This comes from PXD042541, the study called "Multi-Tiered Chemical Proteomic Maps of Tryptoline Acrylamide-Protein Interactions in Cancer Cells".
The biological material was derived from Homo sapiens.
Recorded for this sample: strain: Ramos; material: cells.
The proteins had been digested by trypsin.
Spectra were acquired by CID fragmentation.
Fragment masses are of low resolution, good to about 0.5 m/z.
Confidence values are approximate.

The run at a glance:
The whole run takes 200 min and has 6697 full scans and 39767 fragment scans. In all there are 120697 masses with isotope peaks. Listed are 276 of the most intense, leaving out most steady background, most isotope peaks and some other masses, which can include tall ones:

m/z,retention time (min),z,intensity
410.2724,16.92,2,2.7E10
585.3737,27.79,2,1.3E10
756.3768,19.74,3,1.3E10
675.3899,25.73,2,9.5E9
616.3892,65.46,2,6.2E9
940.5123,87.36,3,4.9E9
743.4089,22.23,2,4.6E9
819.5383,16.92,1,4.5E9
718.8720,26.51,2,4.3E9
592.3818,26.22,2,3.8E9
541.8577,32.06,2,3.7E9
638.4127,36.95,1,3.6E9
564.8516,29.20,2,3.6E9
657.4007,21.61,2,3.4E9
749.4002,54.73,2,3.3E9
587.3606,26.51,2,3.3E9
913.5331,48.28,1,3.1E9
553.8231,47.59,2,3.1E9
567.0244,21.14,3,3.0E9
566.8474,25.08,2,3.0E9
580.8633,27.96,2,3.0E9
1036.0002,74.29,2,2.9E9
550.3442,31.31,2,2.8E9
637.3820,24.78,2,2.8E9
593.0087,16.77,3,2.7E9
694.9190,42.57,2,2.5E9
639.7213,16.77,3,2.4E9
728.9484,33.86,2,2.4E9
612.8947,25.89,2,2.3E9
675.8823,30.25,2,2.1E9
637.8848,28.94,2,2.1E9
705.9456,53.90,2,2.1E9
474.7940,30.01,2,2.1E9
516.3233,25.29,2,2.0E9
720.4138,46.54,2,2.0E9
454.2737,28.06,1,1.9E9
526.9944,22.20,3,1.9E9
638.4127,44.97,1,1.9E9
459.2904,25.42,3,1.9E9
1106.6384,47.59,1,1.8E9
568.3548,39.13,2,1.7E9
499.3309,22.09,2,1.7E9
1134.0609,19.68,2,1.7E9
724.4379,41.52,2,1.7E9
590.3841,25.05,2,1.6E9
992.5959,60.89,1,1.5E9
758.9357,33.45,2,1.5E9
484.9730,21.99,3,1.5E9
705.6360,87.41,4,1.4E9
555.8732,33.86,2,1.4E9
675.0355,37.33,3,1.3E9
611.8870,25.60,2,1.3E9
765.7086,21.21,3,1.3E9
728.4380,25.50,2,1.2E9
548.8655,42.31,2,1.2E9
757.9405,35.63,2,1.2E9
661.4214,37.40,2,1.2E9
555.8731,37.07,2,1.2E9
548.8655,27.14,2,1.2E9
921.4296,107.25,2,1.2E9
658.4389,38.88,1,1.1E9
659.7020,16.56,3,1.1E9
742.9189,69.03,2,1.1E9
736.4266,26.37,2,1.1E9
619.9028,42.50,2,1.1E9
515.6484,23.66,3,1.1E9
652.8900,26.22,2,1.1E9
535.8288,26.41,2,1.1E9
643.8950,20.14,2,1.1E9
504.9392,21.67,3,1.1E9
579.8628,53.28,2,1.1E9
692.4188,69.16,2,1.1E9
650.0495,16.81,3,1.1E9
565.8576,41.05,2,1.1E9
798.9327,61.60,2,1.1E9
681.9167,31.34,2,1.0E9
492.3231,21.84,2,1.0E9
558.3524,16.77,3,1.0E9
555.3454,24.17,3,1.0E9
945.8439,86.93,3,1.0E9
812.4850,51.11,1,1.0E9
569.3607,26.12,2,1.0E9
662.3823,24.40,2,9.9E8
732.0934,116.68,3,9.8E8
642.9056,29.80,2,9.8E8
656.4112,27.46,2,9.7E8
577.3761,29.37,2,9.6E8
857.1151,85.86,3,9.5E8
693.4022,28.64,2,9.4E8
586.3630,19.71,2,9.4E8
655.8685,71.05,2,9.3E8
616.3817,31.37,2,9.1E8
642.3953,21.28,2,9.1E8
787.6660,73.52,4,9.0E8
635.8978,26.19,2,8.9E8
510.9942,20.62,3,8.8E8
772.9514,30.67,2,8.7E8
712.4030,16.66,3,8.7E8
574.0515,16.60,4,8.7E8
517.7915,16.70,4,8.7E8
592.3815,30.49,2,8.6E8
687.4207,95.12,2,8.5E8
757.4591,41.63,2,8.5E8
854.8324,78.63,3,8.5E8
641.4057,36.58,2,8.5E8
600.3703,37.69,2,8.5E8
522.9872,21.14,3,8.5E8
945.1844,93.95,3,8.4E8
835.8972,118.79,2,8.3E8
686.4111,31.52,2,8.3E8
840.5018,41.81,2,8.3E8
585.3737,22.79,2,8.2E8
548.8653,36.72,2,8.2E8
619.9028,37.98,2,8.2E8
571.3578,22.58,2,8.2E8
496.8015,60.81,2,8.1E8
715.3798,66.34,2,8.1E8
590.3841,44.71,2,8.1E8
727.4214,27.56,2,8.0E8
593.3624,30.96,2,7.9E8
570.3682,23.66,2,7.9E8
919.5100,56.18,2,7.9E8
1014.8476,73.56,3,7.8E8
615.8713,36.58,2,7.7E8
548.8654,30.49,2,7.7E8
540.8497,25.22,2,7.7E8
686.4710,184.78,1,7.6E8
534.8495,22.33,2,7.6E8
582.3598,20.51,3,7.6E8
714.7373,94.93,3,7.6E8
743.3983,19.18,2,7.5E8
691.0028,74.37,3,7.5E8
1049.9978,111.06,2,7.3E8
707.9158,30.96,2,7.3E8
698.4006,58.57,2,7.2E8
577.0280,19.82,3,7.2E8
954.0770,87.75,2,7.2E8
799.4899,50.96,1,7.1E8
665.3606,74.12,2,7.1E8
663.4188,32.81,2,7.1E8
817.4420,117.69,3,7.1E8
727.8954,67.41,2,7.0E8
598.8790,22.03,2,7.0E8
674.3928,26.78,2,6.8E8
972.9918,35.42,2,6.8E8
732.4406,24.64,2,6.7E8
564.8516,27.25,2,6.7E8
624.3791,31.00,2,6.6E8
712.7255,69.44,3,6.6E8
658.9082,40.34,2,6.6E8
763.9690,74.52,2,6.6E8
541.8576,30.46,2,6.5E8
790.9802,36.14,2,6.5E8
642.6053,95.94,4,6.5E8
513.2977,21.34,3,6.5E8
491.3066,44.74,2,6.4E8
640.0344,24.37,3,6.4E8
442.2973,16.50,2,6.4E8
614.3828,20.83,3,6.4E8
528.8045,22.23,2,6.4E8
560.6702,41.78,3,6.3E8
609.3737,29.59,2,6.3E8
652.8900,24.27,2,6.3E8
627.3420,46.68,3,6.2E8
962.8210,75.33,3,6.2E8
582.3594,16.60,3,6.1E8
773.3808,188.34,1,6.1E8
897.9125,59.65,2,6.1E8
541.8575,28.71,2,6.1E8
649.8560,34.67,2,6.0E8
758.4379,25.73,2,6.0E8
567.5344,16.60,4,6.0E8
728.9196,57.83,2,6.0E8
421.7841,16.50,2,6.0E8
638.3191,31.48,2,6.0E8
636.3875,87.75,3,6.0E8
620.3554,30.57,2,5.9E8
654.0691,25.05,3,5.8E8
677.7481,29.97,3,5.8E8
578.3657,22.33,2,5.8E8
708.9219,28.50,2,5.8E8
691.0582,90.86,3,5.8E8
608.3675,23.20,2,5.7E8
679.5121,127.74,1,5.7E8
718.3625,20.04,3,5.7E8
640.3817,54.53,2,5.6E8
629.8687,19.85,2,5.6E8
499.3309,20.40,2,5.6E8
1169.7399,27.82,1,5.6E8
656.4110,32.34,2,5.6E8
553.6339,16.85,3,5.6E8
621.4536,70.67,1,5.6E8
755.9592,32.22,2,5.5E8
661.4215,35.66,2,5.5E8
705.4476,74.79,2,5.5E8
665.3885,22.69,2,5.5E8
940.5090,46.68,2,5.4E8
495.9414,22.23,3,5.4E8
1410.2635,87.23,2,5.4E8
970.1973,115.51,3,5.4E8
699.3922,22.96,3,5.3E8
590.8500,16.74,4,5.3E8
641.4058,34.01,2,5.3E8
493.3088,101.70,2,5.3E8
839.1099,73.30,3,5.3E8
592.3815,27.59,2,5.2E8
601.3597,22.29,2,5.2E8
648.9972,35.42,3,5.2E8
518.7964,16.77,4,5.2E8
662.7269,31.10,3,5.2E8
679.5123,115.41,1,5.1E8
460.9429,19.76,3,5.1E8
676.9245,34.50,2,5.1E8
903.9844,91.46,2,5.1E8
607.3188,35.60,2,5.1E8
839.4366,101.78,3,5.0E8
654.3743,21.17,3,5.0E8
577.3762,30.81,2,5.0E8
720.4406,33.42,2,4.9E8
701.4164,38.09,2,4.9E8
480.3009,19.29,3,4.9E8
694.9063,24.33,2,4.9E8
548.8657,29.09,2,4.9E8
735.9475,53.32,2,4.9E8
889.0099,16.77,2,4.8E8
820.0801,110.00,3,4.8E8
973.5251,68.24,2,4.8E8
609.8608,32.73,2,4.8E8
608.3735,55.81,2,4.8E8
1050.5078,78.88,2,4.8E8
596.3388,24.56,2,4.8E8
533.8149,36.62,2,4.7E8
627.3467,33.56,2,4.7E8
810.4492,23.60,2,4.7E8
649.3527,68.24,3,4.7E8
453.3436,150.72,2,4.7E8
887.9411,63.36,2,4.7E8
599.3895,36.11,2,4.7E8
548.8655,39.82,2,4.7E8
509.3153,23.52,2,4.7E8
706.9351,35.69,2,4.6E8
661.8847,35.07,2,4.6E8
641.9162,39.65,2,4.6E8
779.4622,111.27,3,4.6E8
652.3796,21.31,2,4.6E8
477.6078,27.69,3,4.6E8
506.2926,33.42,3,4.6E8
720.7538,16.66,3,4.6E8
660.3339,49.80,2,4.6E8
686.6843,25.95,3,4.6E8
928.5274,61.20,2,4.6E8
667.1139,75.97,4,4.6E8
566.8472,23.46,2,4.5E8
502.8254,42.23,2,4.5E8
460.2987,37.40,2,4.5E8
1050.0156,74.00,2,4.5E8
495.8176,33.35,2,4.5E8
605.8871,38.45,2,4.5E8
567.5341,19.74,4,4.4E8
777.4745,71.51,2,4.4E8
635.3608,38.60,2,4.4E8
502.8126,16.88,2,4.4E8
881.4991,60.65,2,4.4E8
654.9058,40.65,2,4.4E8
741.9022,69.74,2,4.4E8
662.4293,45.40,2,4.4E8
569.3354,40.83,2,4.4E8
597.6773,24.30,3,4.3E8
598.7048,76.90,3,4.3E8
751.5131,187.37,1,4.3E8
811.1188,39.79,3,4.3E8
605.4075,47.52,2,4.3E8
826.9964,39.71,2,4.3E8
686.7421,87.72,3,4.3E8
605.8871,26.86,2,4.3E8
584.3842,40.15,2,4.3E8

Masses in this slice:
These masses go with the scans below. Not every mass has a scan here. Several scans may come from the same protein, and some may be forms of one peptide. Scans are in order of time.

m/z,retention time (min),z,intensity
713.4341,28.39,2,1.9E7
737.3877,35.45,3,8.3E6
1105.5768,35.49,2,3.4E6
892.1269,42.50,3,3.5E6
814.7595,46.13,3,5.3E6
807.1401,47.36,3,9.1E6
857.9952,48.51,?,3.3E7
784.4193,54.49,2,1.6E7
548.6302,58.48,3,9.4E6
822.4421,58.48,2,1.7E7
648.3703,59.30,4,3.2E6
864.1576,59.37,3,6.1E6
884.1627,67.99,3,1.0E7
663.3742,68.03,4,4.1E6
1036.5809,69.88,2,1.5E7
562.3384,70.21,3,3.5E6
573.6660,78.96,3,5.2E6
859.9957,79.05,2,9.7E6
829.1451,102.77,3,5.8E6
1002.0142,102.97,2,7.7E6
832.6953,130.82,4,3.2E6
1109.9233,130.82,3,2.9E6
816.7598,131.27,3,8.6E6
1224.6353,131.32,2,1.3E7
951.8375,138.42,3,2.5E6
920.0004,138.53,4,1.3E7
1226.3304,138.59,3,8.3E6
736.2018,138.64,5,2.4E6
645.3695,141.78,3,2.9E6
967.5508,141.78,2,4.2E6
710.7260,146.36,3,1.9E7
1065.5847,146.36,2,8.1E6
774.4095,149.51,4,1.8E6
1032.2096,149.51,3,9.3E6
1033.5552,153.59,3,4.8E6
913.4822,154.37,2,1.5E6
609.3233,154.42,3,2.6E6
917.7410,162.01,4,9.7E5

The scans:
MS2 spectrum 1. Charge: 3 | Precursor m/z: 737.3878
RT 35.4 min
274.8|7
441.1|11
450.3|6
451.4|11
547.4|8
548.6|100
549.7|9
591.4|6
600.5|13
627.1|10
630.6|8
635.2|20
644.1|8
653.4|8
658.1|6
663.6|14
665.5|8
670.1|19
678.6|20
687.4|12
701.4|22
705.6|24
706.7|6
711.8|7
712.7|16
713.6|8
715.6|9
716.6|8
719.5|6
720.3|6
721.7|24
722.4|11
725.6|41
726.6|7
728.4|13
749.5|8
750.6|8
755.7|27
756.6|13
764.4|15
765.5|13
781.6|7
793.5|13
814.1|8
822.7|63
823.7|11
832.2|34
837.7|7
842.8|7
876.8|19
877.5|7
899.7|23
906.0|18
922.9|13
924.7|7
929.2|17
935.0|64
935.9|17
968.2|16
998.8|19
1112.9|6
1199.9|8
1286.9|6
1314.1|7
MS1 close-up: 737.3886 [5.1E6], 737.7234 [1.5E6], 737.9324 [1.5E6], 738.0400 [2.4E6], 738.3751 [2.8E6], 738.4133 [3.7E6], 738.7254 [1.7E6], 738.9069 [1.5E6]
Marked peaks:
ion	m/z
y1 +K[TMTpro]	451.4
y2 +P	548.6
y2(2+)	274.8
y3 +D	663.6
y5 +SS	837.7
y6 +S	924.7
b6	899.7
b7 +V	998.8
b8 +N	1112.9
b9 +S	1199.9
b9(2+)	600.5
b10 +S	1286.9
b10(2+)	644.1
b11(2+) +S	687.4
b14(2+) +SSD	832.2
b10-H2O(2+)	635.2
b11-H2O(2+)	678.6
y2 M+1	549.7
Leading candidate: [TMTpro]-GSYSSIVNSSSSSDPK[TMTpro] 0.99
Source protein: Transmembrane protein 131 (TMEM131, Q92545)

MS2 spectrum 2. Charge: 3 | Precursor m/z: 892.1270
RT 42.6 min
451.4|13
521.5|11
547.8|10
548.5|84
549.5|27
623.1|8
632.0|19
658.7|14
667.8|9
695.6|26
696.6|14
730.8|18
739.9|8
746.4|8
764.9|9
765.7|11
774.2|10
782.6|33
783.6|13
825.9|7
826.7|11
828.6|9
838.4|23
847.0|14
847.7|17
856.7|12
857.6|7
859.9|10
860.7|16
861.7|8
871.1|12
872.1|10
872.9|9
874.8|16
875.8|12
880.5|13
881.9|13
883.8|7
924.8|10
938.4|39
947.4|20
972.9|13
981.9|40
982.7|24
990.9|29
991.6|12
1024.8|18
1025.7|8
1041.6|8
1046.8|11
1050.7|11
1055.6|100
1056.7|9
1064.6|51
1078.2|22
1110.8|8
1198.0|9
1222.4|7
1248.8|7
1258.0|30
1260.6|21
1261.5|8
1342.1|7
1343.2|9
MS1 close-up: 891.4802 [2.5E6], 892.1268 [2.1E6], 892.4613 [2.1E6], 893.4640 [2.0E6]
Marked peaks:
ion	m/z
y1 +K[TMTpro]	451.4
y2 +P	548.5
y3 +F	695.6
y4 +S	782.6
y6 +SL	982.7
y7 +Q	1110.8
y13(2+)	825.9
y14(2+) +D	883.8
b2 +[TMTpro]-SE	521.5
b8(2+)	632.0
b13(2+)	847.0
b15(2+) +SL	947.4
b16(2+) +S	990.9
b16-H2O(2+)	981.9
b15-H2O(2+) or b15-NH3(2+)	938.4
y2 M+1	549.5
y3 M+1	696.6
y4 M+1	783.6
Leading candidate: [TMTpro]-SEPQYDHTAGSSQSLSFPK[TMTpro] 0.99
Source protein: BLOC-2 complex member HPS5 (HPS5, Q9UPZ3)

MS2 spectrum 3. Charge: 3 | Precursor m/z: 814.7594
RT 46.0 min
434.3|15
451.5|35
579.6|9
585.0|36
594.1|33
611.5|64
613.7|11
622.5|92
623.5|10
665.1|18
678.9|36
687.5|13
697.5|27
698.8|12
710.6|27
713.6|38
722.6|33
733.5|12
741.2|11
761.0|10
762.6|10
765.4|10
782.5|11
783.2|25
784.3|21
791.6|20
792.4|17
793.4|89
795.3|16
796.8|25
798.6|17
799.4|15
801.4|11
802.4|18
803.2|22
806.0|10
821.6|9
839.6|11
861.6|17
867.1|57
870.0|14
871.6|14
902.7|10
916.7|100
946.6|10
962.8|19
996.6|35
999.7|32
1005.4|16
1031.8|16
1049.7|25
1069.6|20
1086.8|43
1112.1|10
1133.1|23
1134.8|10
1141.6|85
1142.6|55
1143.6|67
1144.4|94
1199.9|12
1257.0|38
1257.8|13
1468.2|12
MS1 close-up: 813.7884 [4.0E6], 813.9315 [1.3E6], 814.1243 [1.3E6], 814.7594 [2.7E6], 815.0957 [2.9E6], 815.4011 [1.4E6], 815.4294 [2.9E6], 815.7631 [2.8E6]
Marked peaks:
ion	m/z
y1 +K[TMTpro]	451.5
y2 +C[Carbamidomethyl]	611.5
y3 +V	710.6
y4 +E	839.6
y5 +C[Carbamidomethyl]	999.7
y6 +S	1086.8
y7 +L	1199.9
y8 +G	1257.0
y9(2+) +H	697.5
y10(2+) +S	741.2
y11(2+) +T	791.6
y16(2+)	1005.4
b1 +[TMTpro]-E	434.3
b5	762.6
b6 +V	861.6
b7 +T	962.8
b8 +S	1049.7
b9(2+) +H	594.1
b10(2+) +G	622.5
b11(2+) +L	678.9
b12(2+) +S	722.6
b13(2+) +C[Carbamidomethyl]	802.4
b14(2+) +E	867.1
b15(2+) +V	916.7
b16(2+) +C[Carbamidomethyl]	996.6
y4-H2O	821.6
y6-NH3	1069.6
b4-H2O	687.5
b9-H2O(2+)	585.0
b10-H2O(2+)	613.7
b12-H2O(2+)	713.6
y8 M+1	1257.8
Leading candidate: [TMTpro]-EALSGVTSHGLSC[Carbamidomethyl]EVC[Carbamidomethyl]K[TMTpro] 0.99
Source protein: Diacylglycerol kinase delta (DGKD, Q16760)

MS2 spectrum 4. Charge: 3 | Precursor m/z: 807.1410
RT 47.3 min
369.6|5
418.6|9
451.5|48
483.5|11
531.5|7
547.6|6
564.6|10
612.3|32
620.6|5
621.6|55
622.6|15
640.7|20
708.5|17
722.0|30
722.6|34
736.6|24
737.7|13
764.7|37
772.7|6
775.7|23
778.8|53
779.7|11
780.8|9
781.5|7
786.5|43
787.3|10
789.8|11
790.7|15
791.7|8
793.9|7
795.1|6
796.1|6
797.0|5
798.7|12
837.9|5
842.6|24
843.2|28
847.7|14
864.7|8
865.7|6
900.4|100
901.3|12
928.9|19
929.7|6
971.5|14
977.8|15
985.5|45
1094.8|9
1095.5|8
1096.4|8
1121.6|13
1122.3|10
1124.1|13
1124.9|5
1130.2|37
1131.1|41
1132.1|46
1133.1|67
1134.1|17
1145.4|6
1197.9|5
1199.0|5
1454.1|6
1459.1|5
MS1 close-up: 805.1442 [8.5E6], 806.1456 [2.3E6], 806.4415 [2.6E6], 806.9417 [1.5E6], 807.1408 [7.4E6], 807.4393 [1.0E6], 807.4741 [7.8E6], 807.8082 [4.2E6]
Marked peaks:
ion	m/z
y1 +K[TMTpro]	451.5
y2 +I	564.6
y3 +G	621.6
y4 +D	736.6
y5 +Q	864.7
y6 +L	977.8
y8 +GY	1197.9
b1(2+) +[TMTpro]-K[TMTpro]	369.6
b3(2+) +VE	483.5
b5(2+) +QE	612.3
b6(2+) +G	640.7
b7(2+) +Y	722.0
b8(2+) +L	778.8
b10(2+) +QD	900.4
b11(2+) +G	928.9
b12(2+) +I	985.5
y5-NH3	847.7
y3 M+1	622.6
Leading candidate: [TMTpro]-K[TMTpro]VEQEGYLQDGIK[TMTpro] 0.99
Source protein: Myb-related protein A (MYBL1, P10243)

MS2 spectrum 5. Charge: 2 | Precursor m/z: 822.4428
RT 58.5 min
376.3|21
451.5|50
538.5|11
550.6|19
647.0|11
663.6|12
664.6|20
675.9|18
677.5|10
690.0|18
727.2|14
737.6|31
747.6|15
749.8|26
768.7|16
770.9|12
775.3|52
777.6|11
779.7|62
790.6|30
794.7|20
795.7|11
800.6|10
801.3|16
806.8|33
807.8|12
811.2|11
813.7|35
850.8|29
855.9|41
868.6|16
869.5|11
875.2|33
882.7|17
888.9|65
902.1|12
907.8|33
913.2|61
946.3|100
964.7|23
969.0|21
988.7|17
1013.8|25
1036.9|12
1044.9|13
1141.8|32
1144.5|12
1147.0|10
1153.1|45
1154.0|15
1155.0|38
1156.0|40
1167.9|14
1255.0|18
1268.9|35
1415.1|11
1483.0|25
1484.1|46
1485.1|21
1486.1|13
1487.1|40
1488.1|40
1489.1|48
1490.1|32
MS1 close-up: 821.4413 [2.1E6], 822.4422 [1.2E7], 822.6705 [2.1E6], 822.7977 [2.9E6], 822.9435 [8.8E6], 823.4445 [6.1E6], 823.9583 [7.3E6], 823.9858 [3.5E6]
Marked peaks:
ion	m/z
y6	794.7
y7 +L	907.8
y8 +E	1036.9
y9 +M	1167.9
y10 +T	1268.9
b1 +[TMTpro]-A	376.3
b4 +TME	737.6
b5 +L	850.8
b6 +Y	1013.8
b7 +Q	1141.8
b8 +I	1255.0
y6-NH3	777.6
precursor-H2O(2+)	813.7
y6 M+1	795.7
Leading candidate: [TMTpro]-ATMELYQISQR 0.90
Source protein: Interferon-stimulated gene 20 kDa protein (ISG20, Q96AZ6)

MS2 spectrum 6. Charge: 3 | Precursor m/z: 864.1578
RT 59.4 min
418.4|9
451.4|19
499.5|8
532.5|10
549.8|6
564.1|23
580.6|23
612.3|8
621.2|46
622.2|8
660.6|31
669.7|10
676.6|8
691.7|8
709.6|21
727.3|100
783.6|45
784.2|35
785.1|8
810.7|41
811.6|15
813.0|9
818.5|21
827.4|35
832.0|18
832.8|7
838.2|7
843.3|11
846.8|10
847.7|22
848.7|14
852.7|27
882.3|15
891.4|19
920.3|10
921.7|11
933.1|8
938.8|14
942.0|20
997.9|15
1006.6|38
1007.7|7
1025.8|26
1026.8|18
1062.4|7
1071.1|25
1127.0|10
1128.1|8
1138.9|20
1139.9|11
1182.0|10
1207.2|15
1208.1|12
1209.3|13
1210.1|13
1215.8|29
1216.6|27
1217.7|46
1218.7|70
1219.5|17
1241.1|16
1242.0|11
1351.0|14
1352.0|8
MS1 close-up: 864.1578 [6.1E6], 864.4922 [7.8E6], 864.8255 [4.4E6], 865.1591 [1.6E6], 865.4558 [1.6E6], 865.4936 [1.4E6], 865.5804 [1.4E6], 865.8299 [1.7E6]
Marked peaks:
ion	m/z
y1 +K[TMTpro]	451.4
y2 +E	580.6
y3 +E	709.6
y4 +T	810.7
y5 +Q	938.8
y6 +S	1025.8
y7 +L	1138.9
y9 +PD	1351.0
b3 +[TMTpro]-K[TMTpro]FL	997.9
b3(2+)	499.5
b4 +E	1127.0
b4(2+)	564.1
b5 +N	1241.1
b5(2+)	621.2
b6(2+) +P	669.7
b7(2+) +D	727.3
b8(2+) +L	783.6
b9(2+) +S	827.4
b10(2+) +Q	891.4
b13(2+) +TEE	1071.1
y5-NH3	921.7
b10-H2O(2+)	882.3
y4 M+1	811.6
y6 M+1	1026.8
b4 M+1	1128.1
y7 M+1	1139.9
b5 M+1	1242.0
y9 M+1	1352.0
Leading candidate: [TMTpro]-K[TMTpro]FLENPDLSQTEEK[TMTpro] 0.99
Source protein: Ribosome assembly protein METTL17, mitochondrial (METTL17, Q9H7H0)

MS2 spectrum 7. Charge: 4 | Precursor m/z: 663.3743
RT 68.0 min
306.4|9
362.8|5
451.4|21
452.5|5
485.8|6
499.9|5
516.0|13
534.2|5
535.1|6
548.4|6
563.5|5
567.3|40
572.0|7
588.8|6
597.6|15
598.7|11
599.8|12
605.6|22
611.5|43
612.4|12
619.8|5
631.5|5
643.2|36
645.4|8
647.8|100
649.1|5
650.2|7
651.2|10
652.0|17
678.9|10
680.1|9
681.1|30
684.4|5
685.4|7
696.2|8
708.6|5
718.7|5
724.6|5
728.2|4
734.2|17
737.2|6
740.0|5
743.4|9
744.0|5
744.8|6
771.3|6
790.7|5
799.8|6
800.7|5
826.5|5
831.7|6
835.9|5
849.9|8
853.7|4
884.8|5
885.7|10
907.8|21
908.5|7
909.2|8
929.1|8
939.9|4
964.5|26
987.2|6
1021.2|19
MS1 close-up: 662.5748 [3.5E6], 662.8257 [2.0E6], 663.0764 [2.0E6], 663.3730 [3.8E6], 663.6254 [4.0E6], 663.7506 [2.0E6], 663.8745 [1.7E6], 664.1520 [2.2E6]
Marked peaks:
ion	m/z
y1 +K[TMTpro]	451.4
y2 +C[Carbamidomethyl]	611.5
y2(2+)	306.4
y3 +L	724.6
y8(2+)	647.8
b5(2+)	597.6
b6(2+) +Y	678.9
b10(2+)	907.8
b11(2+) +L	964.5
b7(2+) or b4-H2O	743.4
y1 M+1	452.5
y2 M+1	612.4
Leading candidate: [TMTpro]-VNENK[TMTpro]YENVDLLC[Carbamidomethyl]K[TMTpro] 0.99
Source protein: Protein diaphanous homolog 3 (DIAPH3, Q9NSV4)

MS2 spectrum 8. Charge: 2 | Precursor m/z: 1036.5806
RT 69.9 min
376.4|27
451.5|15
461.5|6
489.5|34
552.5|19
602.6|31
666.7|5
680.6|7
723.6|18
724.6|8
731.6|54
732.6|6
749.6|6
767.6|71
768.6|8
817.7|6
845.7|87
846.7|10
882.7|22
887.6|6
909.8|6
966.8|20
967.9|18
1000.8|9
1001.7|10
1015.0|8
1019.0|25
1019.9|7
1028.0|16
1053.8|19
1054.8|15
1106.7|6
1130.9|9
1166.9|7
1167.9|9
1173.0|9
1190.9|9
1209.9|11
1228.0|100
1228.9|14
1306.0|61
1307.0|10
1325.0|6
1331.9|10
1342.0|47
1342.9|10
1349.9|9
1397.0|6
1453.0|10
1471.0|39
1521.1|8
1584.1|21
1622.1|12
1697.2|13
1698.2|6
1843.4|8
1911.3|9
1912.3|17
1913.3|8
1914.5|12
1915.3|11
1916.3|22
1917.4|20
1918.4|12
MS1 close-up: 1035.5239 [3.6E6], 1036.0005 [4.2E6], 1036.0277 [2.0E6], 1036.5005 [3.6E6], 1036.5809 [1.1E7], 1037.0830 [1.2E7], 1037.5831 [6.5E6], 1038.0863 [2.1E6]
Marked peaks:
ion	m/z
y4	882.7
y9	1471.0
y10 +I	1584.1
y11 +L	1697.2
b1 +[TMTpro]-A	376.4
b2 +L	489.5
b3 +I	602.6
b5 +QS	817.7
b8 +MLE	1190.9
y6-H2O	1106.7
y8-H2O	1325.0
y9-H2O	1453.0
b8-H2O	1173.0
a2	461.5
precursor-H2O(2+)	1028.0
y11 M+1	1698.2
Leading candidate: [TMTpro]-ALIQSMLEK[TMTpro]C[Carbamidomethyl]DR 0.98
Source protein: BLOC-2 complex member HPS5 (HPS5, Q9UPZ3)

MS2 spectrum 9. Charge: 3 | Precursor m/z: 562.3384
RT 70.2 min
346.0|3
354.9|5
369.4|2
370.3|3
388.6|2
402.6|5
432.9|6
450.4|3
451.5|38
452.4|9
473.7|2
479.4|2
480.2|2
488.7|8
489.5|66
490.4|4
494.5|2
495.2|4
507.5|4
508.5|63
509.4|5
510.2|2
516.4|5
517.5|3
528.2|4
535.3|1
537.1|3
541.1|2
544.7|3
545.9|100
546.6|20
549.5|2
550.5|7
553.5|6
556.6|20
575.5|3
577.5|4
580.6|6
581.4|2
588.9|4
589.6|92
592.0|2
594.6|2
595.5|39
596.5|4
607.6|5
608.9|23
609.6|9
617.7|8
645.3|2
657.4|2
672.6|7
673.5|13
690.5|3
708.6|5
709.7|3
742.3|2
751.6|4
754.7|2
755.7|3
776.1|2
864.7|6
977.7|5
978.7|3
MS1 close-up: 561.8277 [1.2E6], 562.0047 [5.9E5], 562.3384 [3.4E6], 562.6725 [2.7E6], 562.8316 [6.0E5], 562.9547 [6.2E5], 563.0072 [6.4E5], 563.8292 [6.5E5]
Marked peaks:
ion	m/z
y1 +K[TMTpro]	451.5
y2 +G	508.5
y3 +S	595.5
y4 +L	708.6
b4	751.6
b5 +L	864.7
b6 +L	977.7
b6(2+)	489.5
b7(2+) +L	545.9
b8(2+) +S	589.6
y3-H2O	577.5
y4-H2O	690.5
b9-H2O(2+)	608.9
precursor-H2O(3+)	556.6
y1 M+1	452.4
y2 M+1	509.4
y3 M+1	596.5
b6 M+1	978.7
Leading candidate: [TMTpro]-SETELLLSGK[TMTpro] 0.99
Source protein: Diacylglycerol kinase delta (DGKD, Q16760)

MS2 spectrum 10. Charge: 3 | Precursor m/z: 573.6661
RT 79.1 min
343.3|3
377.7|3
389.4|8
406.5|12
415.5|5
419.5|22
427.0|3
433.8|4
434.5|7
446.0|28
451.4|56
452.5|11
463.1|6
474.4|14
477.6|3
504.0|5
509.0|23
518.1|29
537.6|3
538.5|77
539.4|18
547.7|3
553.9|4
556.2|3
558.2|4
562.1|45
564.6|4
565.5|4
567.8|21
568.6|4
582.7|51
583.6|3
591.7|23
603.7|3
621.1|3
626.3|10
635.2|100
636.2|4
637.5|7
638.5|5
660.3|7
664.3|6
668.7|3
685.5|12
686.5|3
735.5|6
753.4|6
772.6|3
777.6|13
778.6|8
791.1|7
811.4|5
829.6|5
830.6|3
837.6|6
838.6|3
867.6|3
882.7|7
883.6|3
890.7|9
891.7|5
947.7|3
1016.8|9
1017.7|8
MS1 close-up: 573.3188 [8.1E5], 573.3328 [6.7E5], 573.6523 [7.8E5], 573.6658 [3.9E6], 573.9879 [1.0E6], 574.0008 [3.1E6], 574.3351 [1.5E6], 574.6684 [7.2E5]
Marked peaks:
ion	m/z
y1 +K[TMTpro]	451.4
y2 +S	538.5
y3 +F	685.5
y4 +S	772.6
y5 +G	829.6
y5(2+)	415.5
b4	777.6
b4(2+)	389.4
b5 +L	890.7
b5(2+)	446.0
b6 +G	947.7
b6(2+)	474.4
b7(2+) +S	518.1
b8(2+) +F	591.7
b9(2+) +S	635.2
b7-H2O(2+)	509.0
b8-H2O(2+)	582.7
y5-H2O(2+) or a1	406.5
precursor-H2O(3+)	567.8
y1 M+1	452.5
y2 M+1	539.4
y3 M+1	686.5
b4 M+1	778.6
y5 M+1	830.6
b5 M+1	891.7
Leading candidate: [TMTpro]-ETELLGSFSK[TMTpro] 0.99
Source protein: Protein diaphanous homolog 3 (DIAPH3, Q9NSV4)

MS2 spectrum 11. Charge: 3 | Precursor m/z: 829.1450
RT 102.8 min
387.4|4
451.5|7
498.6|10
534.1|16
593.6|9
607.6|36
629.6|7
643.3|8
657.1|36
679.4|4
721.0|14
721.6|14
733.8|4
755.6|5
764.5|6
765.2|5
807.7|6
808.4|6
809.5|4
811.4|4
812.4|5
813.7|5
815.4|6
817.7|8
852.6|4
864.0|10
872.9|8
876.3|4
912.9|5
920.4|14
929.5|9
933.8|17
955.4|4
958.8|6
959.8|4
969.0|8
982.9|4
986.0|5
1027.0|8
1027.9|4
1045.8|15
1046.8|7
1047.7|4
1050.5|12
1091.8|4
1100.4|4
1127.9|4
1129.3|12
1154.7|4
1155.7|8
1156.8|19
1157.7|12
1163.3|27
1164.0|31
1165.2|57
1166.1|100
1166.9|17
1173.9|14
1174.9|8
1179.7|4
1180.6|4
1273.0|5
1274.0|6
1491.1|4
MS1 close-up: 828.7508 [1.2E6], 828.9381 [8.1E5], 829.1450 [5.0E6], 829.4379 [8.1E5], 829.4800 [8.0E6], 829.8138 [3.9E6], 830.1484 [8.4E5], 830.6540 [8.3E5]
Marked peaks:
ion	m/z
y3 +VLR	387.4
y5 +IE	629.6
y9	1045.8
y15(2+)	1027.0
b3(2+) +[TMTpro]-EK[TMTpro]E	498.6
b4(2+) +A	534.1
b5(2+) +F	607.6
b6(2+) +V	657.1
b7(2+) +Q	721.0
b8(2+) +S	764.5
b10(2+) +ES	872.9
b11(2+) +I	929.5
b13(2+) +IE	1050.5
y7-NH3	812.4
b11-H2O(2+) or b11-NH3(2+)	920.4
y9 M+1	1046.8
Leading candidate: [TMTpro]-EK[TMTpro]EAFVQSESIIEVLR 0.99
Source protein: Transmembrane protein 131 (TMEM131, Q92545)

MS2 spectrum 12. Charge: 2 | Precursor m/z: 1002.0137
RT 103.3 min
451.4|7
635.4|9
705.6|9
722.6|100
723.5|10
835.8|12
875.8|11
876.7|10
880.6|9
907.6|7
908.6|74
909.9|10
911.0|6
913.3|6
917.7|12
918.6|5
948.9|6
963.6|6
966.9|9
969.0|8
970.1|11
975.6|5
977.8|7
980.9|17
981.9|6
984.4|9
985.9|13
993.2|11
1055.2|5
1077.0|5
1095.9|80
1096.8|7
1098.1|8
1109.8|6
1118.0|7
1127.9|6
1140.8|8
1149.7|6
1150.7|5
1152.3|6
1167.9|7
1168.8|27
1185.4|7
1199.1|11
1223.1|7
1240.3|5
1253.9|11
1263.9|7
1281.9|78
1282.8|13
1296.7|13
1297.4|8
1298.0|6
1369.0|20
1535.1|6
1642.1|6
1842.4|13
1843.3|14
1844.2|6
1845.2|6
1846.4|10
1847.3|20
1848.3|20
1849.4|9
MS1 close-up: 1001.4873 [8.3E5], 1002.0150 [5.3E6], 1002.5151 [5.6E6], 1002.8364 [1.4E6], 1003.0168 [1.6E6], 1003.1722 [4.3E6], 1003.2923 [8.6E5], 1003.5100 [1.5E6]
Marked peaks:
ion	m/z
y7	835.8
y9 +PY	1095.9
y11 +GE	1281.9
y12 +S	1369.0
y15 +GSE	1642.1
b4	635.4
b7 +SGE	908.6
b9 +PY	1168.8
b13	1535.1
a7	880.6
a8	977.8
a9	1140.8
y6-NH3 or b5-NH3	705.6
b5 or y6	722.6
precursor-H2O(2+)	993.2
y9 M+1	1096.8
y11 M+1	1282.8
Leading candidate: [TMTpro]-GGSESGEPYIPGVFFR 0.90
Source protein: Ribosome assembly protein METTL17, mitochondrial (METTL17, Q9H7H0)

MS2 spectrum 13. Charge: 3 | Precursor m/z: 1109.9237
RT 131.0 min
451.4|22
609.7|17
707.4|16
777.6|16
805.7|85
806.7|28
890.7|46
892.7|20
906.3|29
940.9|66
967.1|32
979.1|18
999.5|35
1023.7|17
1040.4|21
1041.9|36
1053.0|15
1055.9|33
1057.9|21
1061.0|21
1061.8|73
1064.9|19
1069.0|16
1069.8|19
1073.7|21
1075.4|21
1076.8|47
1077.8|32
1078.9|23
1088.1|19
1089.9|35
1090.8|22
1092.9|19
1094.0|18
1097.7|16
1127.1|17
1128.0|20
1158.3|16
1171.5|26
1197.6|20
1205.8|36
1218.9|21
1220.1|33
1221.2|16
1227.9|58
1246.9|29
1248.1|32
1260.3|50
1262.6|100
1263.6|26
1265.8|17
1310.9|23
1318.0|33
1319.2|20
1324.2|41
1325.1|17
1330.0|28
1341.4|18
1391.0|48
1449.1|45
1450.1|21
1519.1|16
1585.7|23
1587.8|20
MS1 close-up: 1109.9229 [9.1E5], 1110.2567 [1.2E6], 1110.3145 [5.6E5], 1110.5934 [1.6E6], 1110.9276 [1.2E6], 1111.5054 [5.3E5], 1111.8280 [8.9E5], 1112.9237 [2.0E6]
Marked peaks:
ion	m/z
y1 +K[TMTpro]	451.4
y3 +SA	609.7
y5 +PV	805.7
y8 +GNL	1089.9
y9 +E	1218.9
y14(2+)	940.9
y16(2+) +AM	1041.9
y18(2+) +GI	1127.1
y20(2+) +AD	1220.1
b5	890.7
b7 +AD	1076.8
b9 +GI	1246.9
b10 +A	1318.0
b14(2+)	906.3
b15(2+) +W	999.5
b16(2+) +L	1055.9
b19(2+) +EGN	1205.8
b21(2+) +LP	1310.9
y5 M+1	806.7
b7 M+1	1077.8
y8 M+1	1090.8
b10 M+1	1319.2
Leading candidate: [TMTpro]-DIIEDADGIAMPHQWLEGNLPVSAK[TMTpro] 0.99
Source protein: Diacylglycerol kinase delta (DGKD, Q16760)

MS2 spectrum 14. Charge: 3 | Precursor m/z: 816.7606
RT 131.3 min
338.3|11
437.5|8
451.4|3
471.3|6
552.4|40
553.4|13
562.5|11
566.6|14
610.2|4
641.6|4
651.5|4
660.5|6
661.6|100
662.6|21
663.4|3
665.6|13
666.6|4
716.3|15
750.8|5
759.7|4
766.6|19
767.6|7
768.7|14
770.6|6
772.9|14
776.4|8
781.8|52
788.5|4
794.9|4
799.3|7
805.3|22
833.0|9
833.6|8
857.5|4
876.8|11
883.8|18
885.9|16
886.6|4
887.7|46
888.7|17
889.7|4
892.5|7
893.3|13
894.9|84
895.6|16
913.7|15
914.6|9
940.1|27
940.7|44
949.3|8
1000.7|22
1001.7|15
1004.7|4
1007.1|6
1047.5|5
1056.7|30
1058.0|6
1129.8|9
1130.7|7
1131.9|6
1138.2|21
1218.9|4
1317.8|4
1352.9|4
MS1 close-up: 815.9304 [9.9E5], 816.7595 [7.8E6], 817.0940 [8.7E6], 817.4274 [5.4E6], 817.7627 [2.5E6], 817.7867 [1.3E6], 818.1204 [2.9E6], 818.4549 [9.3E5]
Marked peaks:
ion	m/z
y2 +YR	338.3
y3 +V	437.5
y4 +D	552.4
y5 +L	665.6
y6 +T	766.6
y7 +F	913.7
y8 +S	1000.7
y9 +E	1129.8
y11 +ST	1317.8
y13(2+) +PF	781.8
y15(2+) +PE	894.9
b3 +[TMTpro]-GTV	562.5
b4 +V	661.6
b6 +PE	887.7
b8(2+) +PF	566.6
b9 +S	1218.9
b9(2+)	610.2
b10(2+) +T	660.5
b12(2+) +ES	768.7
b14(2+) +FT	892.5
b15(2+) +L	949.3
b11-H2O(2+)	716.3
b12-H2O(2+)	759.7
b14-H2O(2+)	883.8
b15-H2O(2+)	940.1
y4 M+1	553.4
b4 M+1	662.6
y5 M+1	666.6
y6 M+1	767.6
b6 M+1	888.7
y7 M+1	914.6
y8 M+1	1001.7
y9 M+1	1130.7
Leading candidate: [TMTpro]-GTVVPEPFSTESFTLDVYR 0.99
Source protein: UDP-N-acetylglucosamine transferase subunit ALG13 (ALG13, Q9NP73)

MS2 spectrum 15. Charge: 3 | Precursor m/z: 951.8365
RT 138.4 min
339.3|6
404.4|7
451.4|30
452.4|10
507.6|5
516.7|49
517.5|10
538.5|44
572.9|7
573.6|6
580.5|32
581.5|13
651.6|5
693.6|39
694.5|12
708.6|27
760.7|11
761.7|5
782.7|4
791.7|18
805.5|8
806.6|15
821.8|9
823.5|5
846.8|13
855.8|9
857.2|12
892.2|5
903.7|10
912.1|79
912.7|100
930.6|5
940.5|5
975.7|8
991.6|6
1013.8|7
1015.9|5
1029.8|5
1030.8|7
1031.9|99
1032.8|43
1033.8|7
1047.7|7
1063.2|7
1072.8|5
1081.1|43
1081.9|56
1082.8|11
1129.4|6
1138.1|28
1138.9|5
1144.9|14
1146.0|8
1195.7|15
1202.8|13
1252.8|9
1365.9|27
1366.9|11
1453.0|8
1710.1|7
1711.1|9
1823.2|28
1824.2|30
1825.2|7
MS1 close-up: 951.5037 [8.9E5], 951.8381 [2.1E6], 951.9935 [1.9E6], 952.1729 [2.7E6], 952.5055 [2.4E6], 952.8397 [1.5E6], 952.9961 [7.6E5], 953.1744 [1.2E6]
Marked peaks:
ion	m/z
y1 +K[TMTpro]	451.4
y2 +E	580.5
y3 +L	693.6
y4 +I	806.6
y6 +PQ	1031.9
y6(2+)	516.7
y7 +L	1144.9
y7(2+)	572.9
y13(2+)	940.5
y16(2+) +GSA	1047.7
b1 +[TMTpro]-V	404.4
b4 +LGW	760.7
b10	1365.9
b12(2+) +DT	791.7
b13 +Q	1710.1
b13(2+)	855.8
b14 +L	1823.2
b14(2+)	912.1
b17(2+) +PQI	1081.1
y6-H2O	1013.8
b12-H2O(2+)	782.7
b13-H2O(2+)	846.8
b16-H2O(2+)	1015.9
b7 or y14(2+)	975.7
y1 M+1	452.4
y2 M+1	581.5
y3 M+1	694.5
b4 M+1	761.7
y6 M+1	1032.8
y7 M+1	1146.0
b10 M+1	1366.9
b13 M+1	1711.1
b14 M+1	1824.2
Leading candidate: [TMTpro]-VLGWGSAC[Carbamidomethyl]DDDTQLPQILEK[TMTpro] 0.99
Source protein: Diacylglycerol kinase delta (DGKD, Q16760)

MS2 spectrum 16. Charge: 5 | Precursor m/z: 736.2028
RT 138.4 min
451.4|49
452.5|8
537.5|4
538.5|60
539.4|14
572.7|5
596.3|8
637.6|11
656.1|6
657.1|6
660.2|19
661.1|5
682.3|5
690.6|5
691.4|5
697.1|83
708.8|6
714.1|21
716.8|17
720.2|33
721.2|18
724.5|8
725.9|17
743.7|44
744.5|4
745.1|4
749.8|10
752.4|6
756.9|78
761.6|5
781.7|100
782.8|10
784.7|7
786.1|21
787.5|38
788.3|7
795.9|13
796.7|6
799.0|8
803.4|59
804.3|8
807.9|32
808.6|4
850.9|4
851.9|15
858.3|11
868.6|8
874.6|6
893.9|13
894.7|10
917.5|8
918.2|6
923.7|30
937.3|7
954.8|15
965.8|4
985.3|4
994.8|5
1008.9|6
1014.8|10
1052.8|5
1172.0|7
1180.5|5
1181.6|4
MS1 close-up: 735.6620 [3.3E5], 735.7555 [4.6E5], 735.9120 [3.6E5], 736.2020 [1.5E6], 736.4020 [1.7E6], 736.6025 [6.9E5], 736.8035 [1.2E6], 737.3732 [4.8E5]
Marked peaks:
ion	m/z
y1 +K[TMTpro]	451.4
y2 +S	538.5
y3 +V	637.6
y10(2+)	660.2
y11(2+) +L	716.8
y13(2+) +SA	795.9
b12(2+)	858.3
y4-H2O	690.6
y5-H2O	761.6
y1 M+1	452.5
y2 M+1	539.4
Leading candidate: [TMTpro]-EVEAVIPDHC[Carbamidomethyl]IFASNTSALPISEIAAVSK[TMTpro] 0.90
Source protein: Trifunctional enzyme subunit alpha, mitochondrial (HADHA, P40939)

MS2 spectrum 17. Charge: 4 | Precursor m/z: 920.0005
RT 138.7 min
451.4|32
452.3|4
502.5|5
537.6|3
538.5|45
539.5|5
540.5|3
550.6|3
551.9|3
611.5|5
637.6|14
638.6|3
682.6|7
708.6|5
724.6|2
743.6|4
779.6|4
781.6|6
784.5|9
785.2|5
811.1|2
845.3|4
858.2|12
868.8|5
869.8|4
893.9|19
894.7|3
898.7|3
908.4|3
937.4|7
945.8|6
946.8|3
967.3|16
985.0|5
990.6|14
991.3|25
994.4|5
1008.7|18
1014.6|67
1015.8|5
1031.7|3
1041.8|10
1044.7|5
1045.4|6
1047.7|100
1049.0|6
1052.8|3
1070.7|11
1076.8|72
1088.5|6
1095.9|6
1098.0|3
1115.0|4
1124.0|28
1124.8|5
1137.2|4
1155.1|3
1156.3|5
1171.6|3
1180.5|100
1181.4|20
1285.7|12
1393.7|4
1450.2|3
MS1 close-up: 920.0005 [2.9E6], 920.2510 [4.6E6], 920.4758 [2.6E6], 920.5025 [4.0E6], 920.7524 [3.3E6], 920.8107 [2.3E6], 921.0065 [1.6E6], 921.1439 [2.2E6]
The same neutral mass as scan 16, at another charge and at about the same time. Recurring here: scan 16's b12(2+), y1, y2 and y3.
Marked peaks:
ion	m/z
y1 +K[TMTpro]	451.4
y2 +S	538.5
y3 +V	637.6
y4 +A	708.6
y5 +A	779.6
b6	945.8
b11(2+)	784.5
b12(2+) +F	858.2
b13(2+) +A	893.9
b16(2+) +SNT	1044.7
b18(2+) +SA	1124.0
b19(2+) +L	1180.5
a7 or b26(3+)	1014.6
y1 M+1	452.3
y2 M+1	539.5
y3 M+1	638.6
Leading candidate: [TMTpro]-EVEAVIPDHC[Carbamidomethyl]IFASNTSALPISEIAAVSK[TMTpro] 0.99
Source protein: Trifunctional enzyme subunit alpha, mitochondrial (HADHA, P40939)

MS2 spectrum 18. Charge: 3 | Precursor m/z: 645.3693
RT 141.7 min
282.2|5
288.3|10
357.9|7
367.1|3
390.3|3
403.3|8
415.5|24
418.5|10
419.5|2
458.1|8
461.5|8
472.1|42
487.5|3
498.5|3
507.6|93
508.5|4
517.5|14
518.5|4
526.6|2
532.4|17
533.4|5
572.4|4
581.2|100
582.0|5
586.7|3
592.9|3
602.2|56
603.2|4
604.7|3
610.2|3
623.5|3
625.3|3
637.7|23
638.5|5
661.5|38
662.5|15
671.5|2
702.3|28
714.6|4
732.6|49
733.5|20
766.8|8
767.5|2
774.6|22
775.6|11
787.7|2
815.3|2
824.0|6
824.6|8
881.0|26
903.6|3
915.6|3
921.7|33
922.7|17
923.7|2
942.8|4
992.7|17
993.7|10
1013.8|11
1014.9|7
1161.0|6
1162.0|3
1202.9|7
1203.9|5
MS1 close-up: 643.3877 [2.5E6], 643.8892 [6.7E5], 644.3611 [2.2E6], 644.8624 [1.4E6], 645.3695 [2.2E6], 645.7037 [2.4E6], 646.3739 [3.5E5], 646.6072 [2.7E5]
Marked peaks:
ion	m/z
y2 +IR	288.3
y3 +D	403.3
y4 +E	532.4
y5 +E	661.5
y6 +L	774.6
y7 +F	921.7
y7(2+)	461.5
y8 +A	992.7
y10 +PL	1202.9
y10(2+)	602.2
b1 +[TMTpro]-I	418.5
b2 +V	517.5
b3 +S	604.7
b4 +Q	732.6
b5(2+) +P	415.5
b6 +L	942.8
b6(2+)	472.1
b7 +A	1013.8
b7(2+)	507.6
b8(2+) +F	581.2
b9(2+) +L	637.7
b10(2+) +E	702.3
b4-H2O	714.6
b7-H2O(2+)	498.5
b1 M+1	419.5
b2 M+1	518.5
y4 M+1	533.4
y5 M+1	662.5
b4 M+1	733.5
y6 M+1	775.6
y7 M+1	922.7
y8 M+1	993.7
b7 M+1	1014.9
y10 M+1	1203.9
Leading candidate: [TMTpro]-IVSQPLAFLEEDIR 0.99
Source protein: Myb-related protein A (MYBL1, P10243)

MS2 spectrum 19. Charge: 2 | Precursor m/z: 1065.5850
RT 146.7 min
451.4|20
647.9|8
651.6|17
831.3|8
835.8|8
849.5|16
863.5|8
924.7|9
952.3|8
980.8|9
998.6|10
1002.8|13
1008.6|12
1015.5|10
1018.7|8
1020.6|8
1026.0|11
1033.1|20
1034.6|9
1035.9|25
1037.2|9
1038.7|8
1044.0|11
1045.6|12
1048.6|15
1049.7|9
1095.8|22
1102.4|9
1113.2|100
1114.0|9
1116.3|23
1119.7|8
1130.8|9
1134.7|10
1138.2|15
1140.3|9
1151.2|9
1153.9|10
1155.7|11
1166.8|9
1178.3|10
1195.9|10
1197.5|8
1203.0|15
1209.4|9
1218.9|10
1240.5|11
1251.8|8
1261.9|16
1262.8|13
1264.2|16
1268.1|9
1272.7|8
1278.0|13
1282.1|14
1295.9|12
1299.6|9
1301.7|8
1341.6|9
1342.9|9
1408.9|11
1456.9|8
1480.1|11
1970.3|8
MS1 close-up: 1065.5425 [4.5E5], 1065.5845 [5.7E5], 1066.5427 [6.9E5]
Marked peaks:
ion	m/z
y1 +K[TMTpro]	451.4
y3 +SL	651.6
y5 +LA	835.8
y7 +SI	1035.9
y9 +MD	1282.1
b5	849.5
b6 +M	980.8
b7 +D	1095.8
b9 +SI	1295.9
b10 +L	1408.9
b11 +A	1480.1
y7-NH3	1018.7
Leading candidate: [TMTpro]-DLNSDMDSILASLK[TMTpro] 0.99
Source protein: Trifunctional enzyme subunit alpha, mitochondrial (HADHA, P40939)

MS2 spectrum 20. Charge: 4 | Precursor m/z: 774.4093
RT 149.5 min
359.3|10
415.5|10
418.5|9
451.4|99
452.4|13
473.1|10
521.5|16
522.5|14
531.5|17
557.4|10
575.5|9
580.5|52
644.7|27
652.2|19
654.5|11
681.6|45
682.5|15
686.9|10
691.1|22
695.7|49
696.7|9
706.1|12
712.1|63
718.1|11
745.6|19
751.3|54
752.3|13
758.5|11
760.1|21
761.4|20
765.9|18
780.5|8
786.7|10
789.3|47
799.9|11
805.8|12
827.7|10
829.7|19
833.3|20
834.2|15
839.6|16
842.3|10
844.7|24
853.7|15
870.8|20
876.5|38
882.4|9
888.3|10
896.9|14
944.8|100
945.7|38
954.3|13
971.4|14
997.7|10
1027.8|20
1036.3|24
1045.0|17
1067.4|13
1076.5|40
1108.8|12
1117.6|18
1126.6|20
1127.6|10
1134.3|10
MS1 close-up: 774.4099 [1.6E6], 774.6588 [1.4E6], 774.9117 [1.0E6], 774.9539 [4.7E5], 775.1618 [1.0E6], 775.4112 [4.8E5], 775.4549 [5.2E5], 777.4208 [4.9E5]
Marked peaks:
ion	m/z
y1 +K[TMTpro]	451.4
y2 +E	580.5
y3 +T	681.6
y4 +Y	844.7
y10(2+)	789.3
y11(2+) +E	853.7
y13(2+) +NS	954.3
y14(2+) +F	1027.8
y15(2+) +P	1076.5
b1 +[TMTpro]-L	418.5
b2 +L	531.5
b3 +I	644.7
b5 +NA	829.7
b6 +D	944.8
b10(2+)	695.7
b11(2+) +E	760.1
b16(2+)	1045.0
b11-H2O(2+)	751.3
y1 M+1	452.4
y3 M+1	682.5
b6 M+1	945.7
Leading candidate: [TMTpro]-LLINADPFNSEPETLEYYTEK[TMTpro] 0.99
Source protein: Diacylglycerol kinase delta (DGKD, Q16760)

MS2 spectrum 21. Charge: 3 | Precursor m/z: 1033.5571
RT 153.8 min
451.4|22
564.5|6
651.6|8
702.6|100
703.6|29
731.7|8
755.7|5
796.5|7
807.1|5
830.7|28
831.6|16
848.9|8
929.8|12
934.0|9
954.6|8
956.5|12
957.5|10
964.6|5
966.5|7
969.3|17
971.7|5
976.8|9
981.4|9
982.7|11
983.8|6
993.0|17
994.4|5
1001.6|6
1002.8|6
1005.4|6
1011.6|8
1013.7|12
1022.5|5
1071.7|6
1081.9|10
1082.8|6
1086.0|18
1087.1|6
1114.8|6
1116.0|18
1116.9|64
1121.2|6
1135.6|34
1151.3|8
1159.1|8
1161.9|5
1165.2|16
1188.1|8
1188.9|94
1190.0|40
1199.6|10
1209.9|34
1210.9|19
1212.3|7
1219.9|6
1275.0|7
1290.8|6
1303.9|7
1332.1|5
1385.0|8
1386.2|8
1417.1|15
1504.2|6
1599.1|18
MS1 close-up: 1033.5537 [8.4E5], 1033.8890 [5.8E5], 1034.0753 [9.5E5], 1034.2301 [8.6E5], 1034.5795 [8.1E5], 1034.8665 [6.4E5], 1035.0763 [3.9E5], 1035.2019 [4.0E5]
Marked peaks:
ion	m/z
y3 +YIR	451.4
y6 +PPG	702.6
y7 +Q	830.7
y8 +V	929.8
y9 +W	1116.0
y17(2+)	956.5
b4	731.7
b9	1188.9
b11 +PV	1385.0
b18(2+)	1086.0
b19(2+) +V	1135.6
b20(2+) +Q	1199.6
y6 M+1	703.6
y7 M+1	831.6
b9 M+1	1190.0
Leading candidate: [TMTpro]-ISILGDEGVPVQVDGEAWVQPPGYIR 0.90
Source protein: Diacylglycerol kinase delta (DGKD, Q16760)

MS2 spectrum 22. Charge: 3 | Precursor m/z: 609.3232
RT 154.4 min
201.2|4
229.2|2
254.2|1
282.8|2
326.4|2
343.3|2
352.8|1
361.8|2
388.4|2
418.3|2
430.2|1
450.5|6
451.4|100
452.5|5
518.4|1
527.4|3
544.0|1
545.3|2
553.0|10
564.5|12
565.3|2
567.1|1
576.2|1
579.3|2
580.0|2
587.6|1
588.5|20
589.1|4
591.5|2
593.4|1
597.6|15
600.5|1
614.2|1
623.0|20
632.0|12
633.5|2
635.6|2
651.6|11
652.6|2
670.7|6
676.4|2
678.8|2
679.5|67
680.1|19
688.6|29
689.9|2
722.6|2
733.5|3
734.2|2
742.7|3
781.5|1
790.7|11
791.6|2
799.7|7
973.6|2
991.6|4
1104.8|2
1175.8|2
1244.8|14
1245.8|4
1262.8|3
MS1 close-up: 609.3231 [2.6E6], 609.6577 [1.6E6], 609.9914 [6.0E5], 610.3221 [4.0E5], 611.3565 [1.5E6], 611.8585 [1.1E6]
Compared with scan 19, this peptide measures about 304.21 Da lighter. Shared peaks include scan 19's y1 and y3. Moved by the same mass: that scan's b9 to 991.6, b10 to 1104.8, b11 to 1175.8.
Marked peaks:
ion	m/z
y1 +K[TMTpro]	451.4
y2 +L	564.5
y2(2+)	282.8
y3 +S	651.6
y4 +A	722.6
y11(2+)	742.7
y12(2+) +N	799.7
b2 +DL	229.2
b9	991.6
b10 +L	1104.8
b10(2+)	553.0
b11 +A	1175.8
b11(2+)	588.5
b12 +S	1262.8
b12(2+)	632.0
b13(2+) +L	688.6
y11-H2O(2+)	733.5
y12-H2O(2+)	790.7
b5-H2O	527.4
b11-H2O(2+)	579.3
b12-H2O(2+)	623.0
b13-H2O(2+)	679.5
a2	201.2
y1 M+1	452.5
y2 M+1	565.3
y3 M+1	652.6
Leading candidate: DLNSDMDSILASLK[TMTpro] 0.99
Source protein: Trifunctional enzyme subunit alpha, mitochondrial (HADHA, P40939)

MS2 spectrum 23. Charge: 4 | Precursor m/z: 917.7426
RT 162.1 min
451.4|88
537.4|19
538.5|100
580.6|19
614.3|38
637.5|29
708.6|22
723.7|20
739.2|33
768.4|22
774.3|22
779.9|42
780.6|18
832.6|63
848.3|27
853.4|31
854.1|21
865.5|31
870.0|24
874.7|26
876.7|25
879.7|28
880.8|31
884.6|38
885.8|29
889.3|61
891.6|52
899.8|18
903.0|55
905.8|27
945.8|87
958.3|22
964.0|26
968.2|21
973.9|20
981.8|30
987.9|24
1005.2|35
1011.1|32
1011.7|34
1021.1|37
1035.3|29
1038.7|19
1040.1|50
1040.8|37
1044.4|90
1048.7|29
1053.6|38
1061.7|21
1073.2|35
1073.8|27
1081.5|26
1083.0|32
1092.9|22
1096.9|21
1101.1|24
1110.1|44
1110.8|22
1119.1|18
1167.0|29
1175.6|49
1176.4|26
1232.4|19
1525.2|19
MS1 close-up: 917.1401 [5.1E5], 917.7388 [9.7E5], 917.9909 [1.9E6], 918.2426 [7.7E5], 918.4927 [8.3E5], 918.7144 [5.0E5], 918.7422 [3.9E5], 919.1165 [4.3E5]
Relative to scan 17, this peptide measures about 9.03 Da lighter. Recurring here: that scan's b6, y1, y2, y3 and y4. Shifted by that mass, divided by the ion's charge: scan 17's b11(2+) to 779.9, b13(2+) to 889.3, b16(2+) to 1040.1, b18(2+) to 1119.1, b19(2+) to 1175.6.
Marked peaks:
ion	m/z
y1 +K[TMTpro]	451.4
y2 +S	538.5
y3 +V	637.5
y4 +A	708.6
y15(2+)	903.0
b5	832.6
b6 +I	945.8
b10(2+)	723.7
b11(2+) +I	779.9
b13(2+) +FA	889.3
b16(2+) +SNT	1040.1
b18(2+) +SA	1119.1
b19(2+) +L	1175.6
y6-H2O	874.7
Leading candidate: [TMTpro]-EVEAVIPDHC[Trioxidation]IFASNTSALPISEIAAVSK[TMTpro] 0.80
Source protein: Trifunctional enzyme subunit alpha, mitochondrial (HADHA, P40939), if the peptide is right

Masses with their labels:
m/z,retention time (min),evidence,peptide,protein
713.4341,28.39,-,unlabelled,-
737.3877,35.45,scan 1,[TMTpro]-GSYSSIVNSSSSSDPK[TMTpro],TMEM131
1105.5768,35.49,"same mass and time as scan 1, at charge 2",[TMTpro]-GSYSSIVNSSSSSDPK[TMTpro],TMEM131
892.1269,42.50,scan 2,[TMTpro]-SEPQYDHTAGSSQSLSFPK[TMTpro],HPS5
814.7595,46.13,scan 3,[TMTpro]-EALSGVTSHGLSC[Carbamidomethyl]EVC[Carbamidomethyl]K[TMTpro],DGKD
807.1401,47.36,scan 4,[TMTpro]-K[TMTpro]VEQEGYLQDGIK[TMTpro],MYBL1
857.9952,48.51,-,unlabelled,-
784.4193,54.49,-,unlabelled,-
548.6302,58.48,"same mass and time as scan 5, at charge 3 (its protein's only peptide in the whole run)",[TMTpro]-ATMELYQISQR,ISG20 (rests on one peptide)
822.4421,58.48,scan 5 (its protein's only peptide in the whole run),[TMTpro]-ATMELYQISQR,ISG20 (rests on one peptide)
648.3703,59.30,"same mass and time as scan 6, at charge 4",[TMTpro]-K[TMTpro]FLENPDLSQTEEK[TMTpro],METTL17
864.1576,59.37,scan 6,[TMTpro]-K[TMTpro]FLENPDLSQTEEK[TMTpro],METTL17
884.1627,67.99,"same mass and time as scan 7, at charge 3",[TMTpro]-VNENK[TMTpro]YENVDLLC[Carbamidomethyl]K[TMTpro],DIAPH3
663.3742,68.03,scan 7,[TMTpro]-VNENK[TMTpro]YENVDLLC[Carbamidomethyl]K[TMTpro],DIAPH3
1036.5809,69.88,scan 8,[TMTpro]-ALIQSMLEK[TMTpro]C[Carbamidomethyl]DR,HPS5
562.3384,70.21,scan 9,[TMTpro]-SETELLLSGK[TMTpro],DGKD
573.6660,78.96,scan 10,[TMTpro]-ETELLGSFSK[TMTpro],DIAPH3
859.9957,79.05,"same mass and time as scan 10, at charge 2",[TMTpro]-ETELLGSFSK[TMTpro],DIAPH3
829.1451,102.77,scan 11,[TMTpro]-EK[TMTpro]EAFVQSESIIEVLR,TMEM131
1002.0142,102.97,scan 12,[TMTpro]-GGSESGEPYIPGVFFR,METTL17
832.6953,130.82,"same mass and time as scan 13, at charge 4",[TMTpro]-DIIEDADGIAMPHQWLEGNLPVSAK[TMTpro],DGKD
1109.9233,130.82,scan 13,[TMTpro]-DIIEDADGIAMPHQWLEGNLPVSAK[TMTpro],DGKD
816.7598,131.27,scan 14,[TMTpro]-GTVVPEPFSTESFTLDVYR,ALG13
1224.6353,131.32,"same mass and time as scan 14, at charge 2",[TMTpro]-GTVVPEPFSTESFTLDVYR,ALG13
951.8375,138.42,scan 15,[TMTpro]-VLGWGSAC[Carbamidomethyl]DDDTQLPQILEK[TMTpro],DGKD
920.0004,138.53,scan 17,[TMTpro]-EVEAVIPDHC[Carbamidomethyl]IFASNTSALPISEIAAVSK[TMTpro],HADHA
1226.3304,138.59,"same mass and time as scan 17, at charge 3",[TMTpro]-EVEAVIPDHC[Carbamidomethyl]IFASNTSALPISEIAAVSK[TMTpro],HADHA
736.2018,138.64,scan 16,[TMTpro]-EVEAVIPDHC[Carbamidomethyl]IFASNTSALPISEIAAVSK[TMTpro],HADHA
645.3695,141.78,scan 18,[TMTpro]-IVSQPLAFLEEDIR,MYBL1
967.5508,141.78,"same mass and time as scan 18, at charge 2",[TMTpro]-IVSQPLAFLEEDIR,MYBL1
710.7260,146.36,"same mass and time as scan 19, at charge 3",[TMTpro]-DLNSDMDSILASLK[TMTpro],HADHA
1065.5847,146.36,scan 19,[TMTpro]-DLNSDMDSILASLK[TMTpro],HADHA
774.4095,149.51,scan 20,[TMTpro]-LLINADPFNSEPETLEYYTEK[TMTpro],DGKD
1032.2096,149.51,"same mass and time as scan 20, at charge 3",[TMTpro]-LLINADPFNSEPETLEYYTEK[TMTpro],DGKD
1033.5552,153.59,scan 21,[TMTpro]-ISILGDEGVPVQVDGEAWVQPPGYIR,DGKD
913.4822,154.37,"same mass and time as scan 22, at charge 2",DLNSDMDSILASLK[TMTpro],HADHA
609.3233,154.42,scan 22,DLNSDMDSILASLK[TMTpro],HADHA
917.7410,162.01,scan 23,[TMTpro]-EVEAVIPDHC[Trioxidation]IFASNTSALPISEIAAVSK[TMTpro] (uncertain),"HADHA, if the peptide is right"

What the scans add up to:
- Scans 1 and 11: 2 peptides of Transmembrane protein 131 (TMEM131, Q92545). These scans cover residues 60-75 and 1618-1633 of its 1883 residues.
- Scans 2 and 8: 2 peptides of BLOC-2 complex member HPS5 (HPS5, Q9UPZ3). These scans cover residues 276-294 and 1111-1122 of its 1129 residues.
- Scans 3, 9, 13, 15, 20 and 21: 6 peptides of Diacylglycerol kinase delta (DGKD, Q16760). These scans cover residues 182-198, 224-248, 415-434, 741-761, 904-929 and 1050-1059 of its 1214 residues.
- Scans 4 and 18: 2 peptides of Myb-related protein A (MYBL1, P10243). These scans cover residues 187-199 and 575-588 of its 752 residues.
- Scans 6 and 12: 2 peptides of Ribosome assembly protein METTL17, mitochondrial (METTL17, Q9H7H0). These scans cover residues 116-129 and 233-248 of its 456 residues.
- Scans 7 and 10: 2 peptides of Protein diaphanous homolog 3 (DIAPH3, Q9NSV4). These scans cover residues 668-681 and 1167-1176 of its 1193 residues.
- Scans 16, 17, 19 and 22: 2 peptides of Trifunctional enzyme subunit alpha, mitochondrial (HADHA, P40939). These scans cover residues 461-489 and 647-660 of its 763 residues. Scan 23 may belong here too.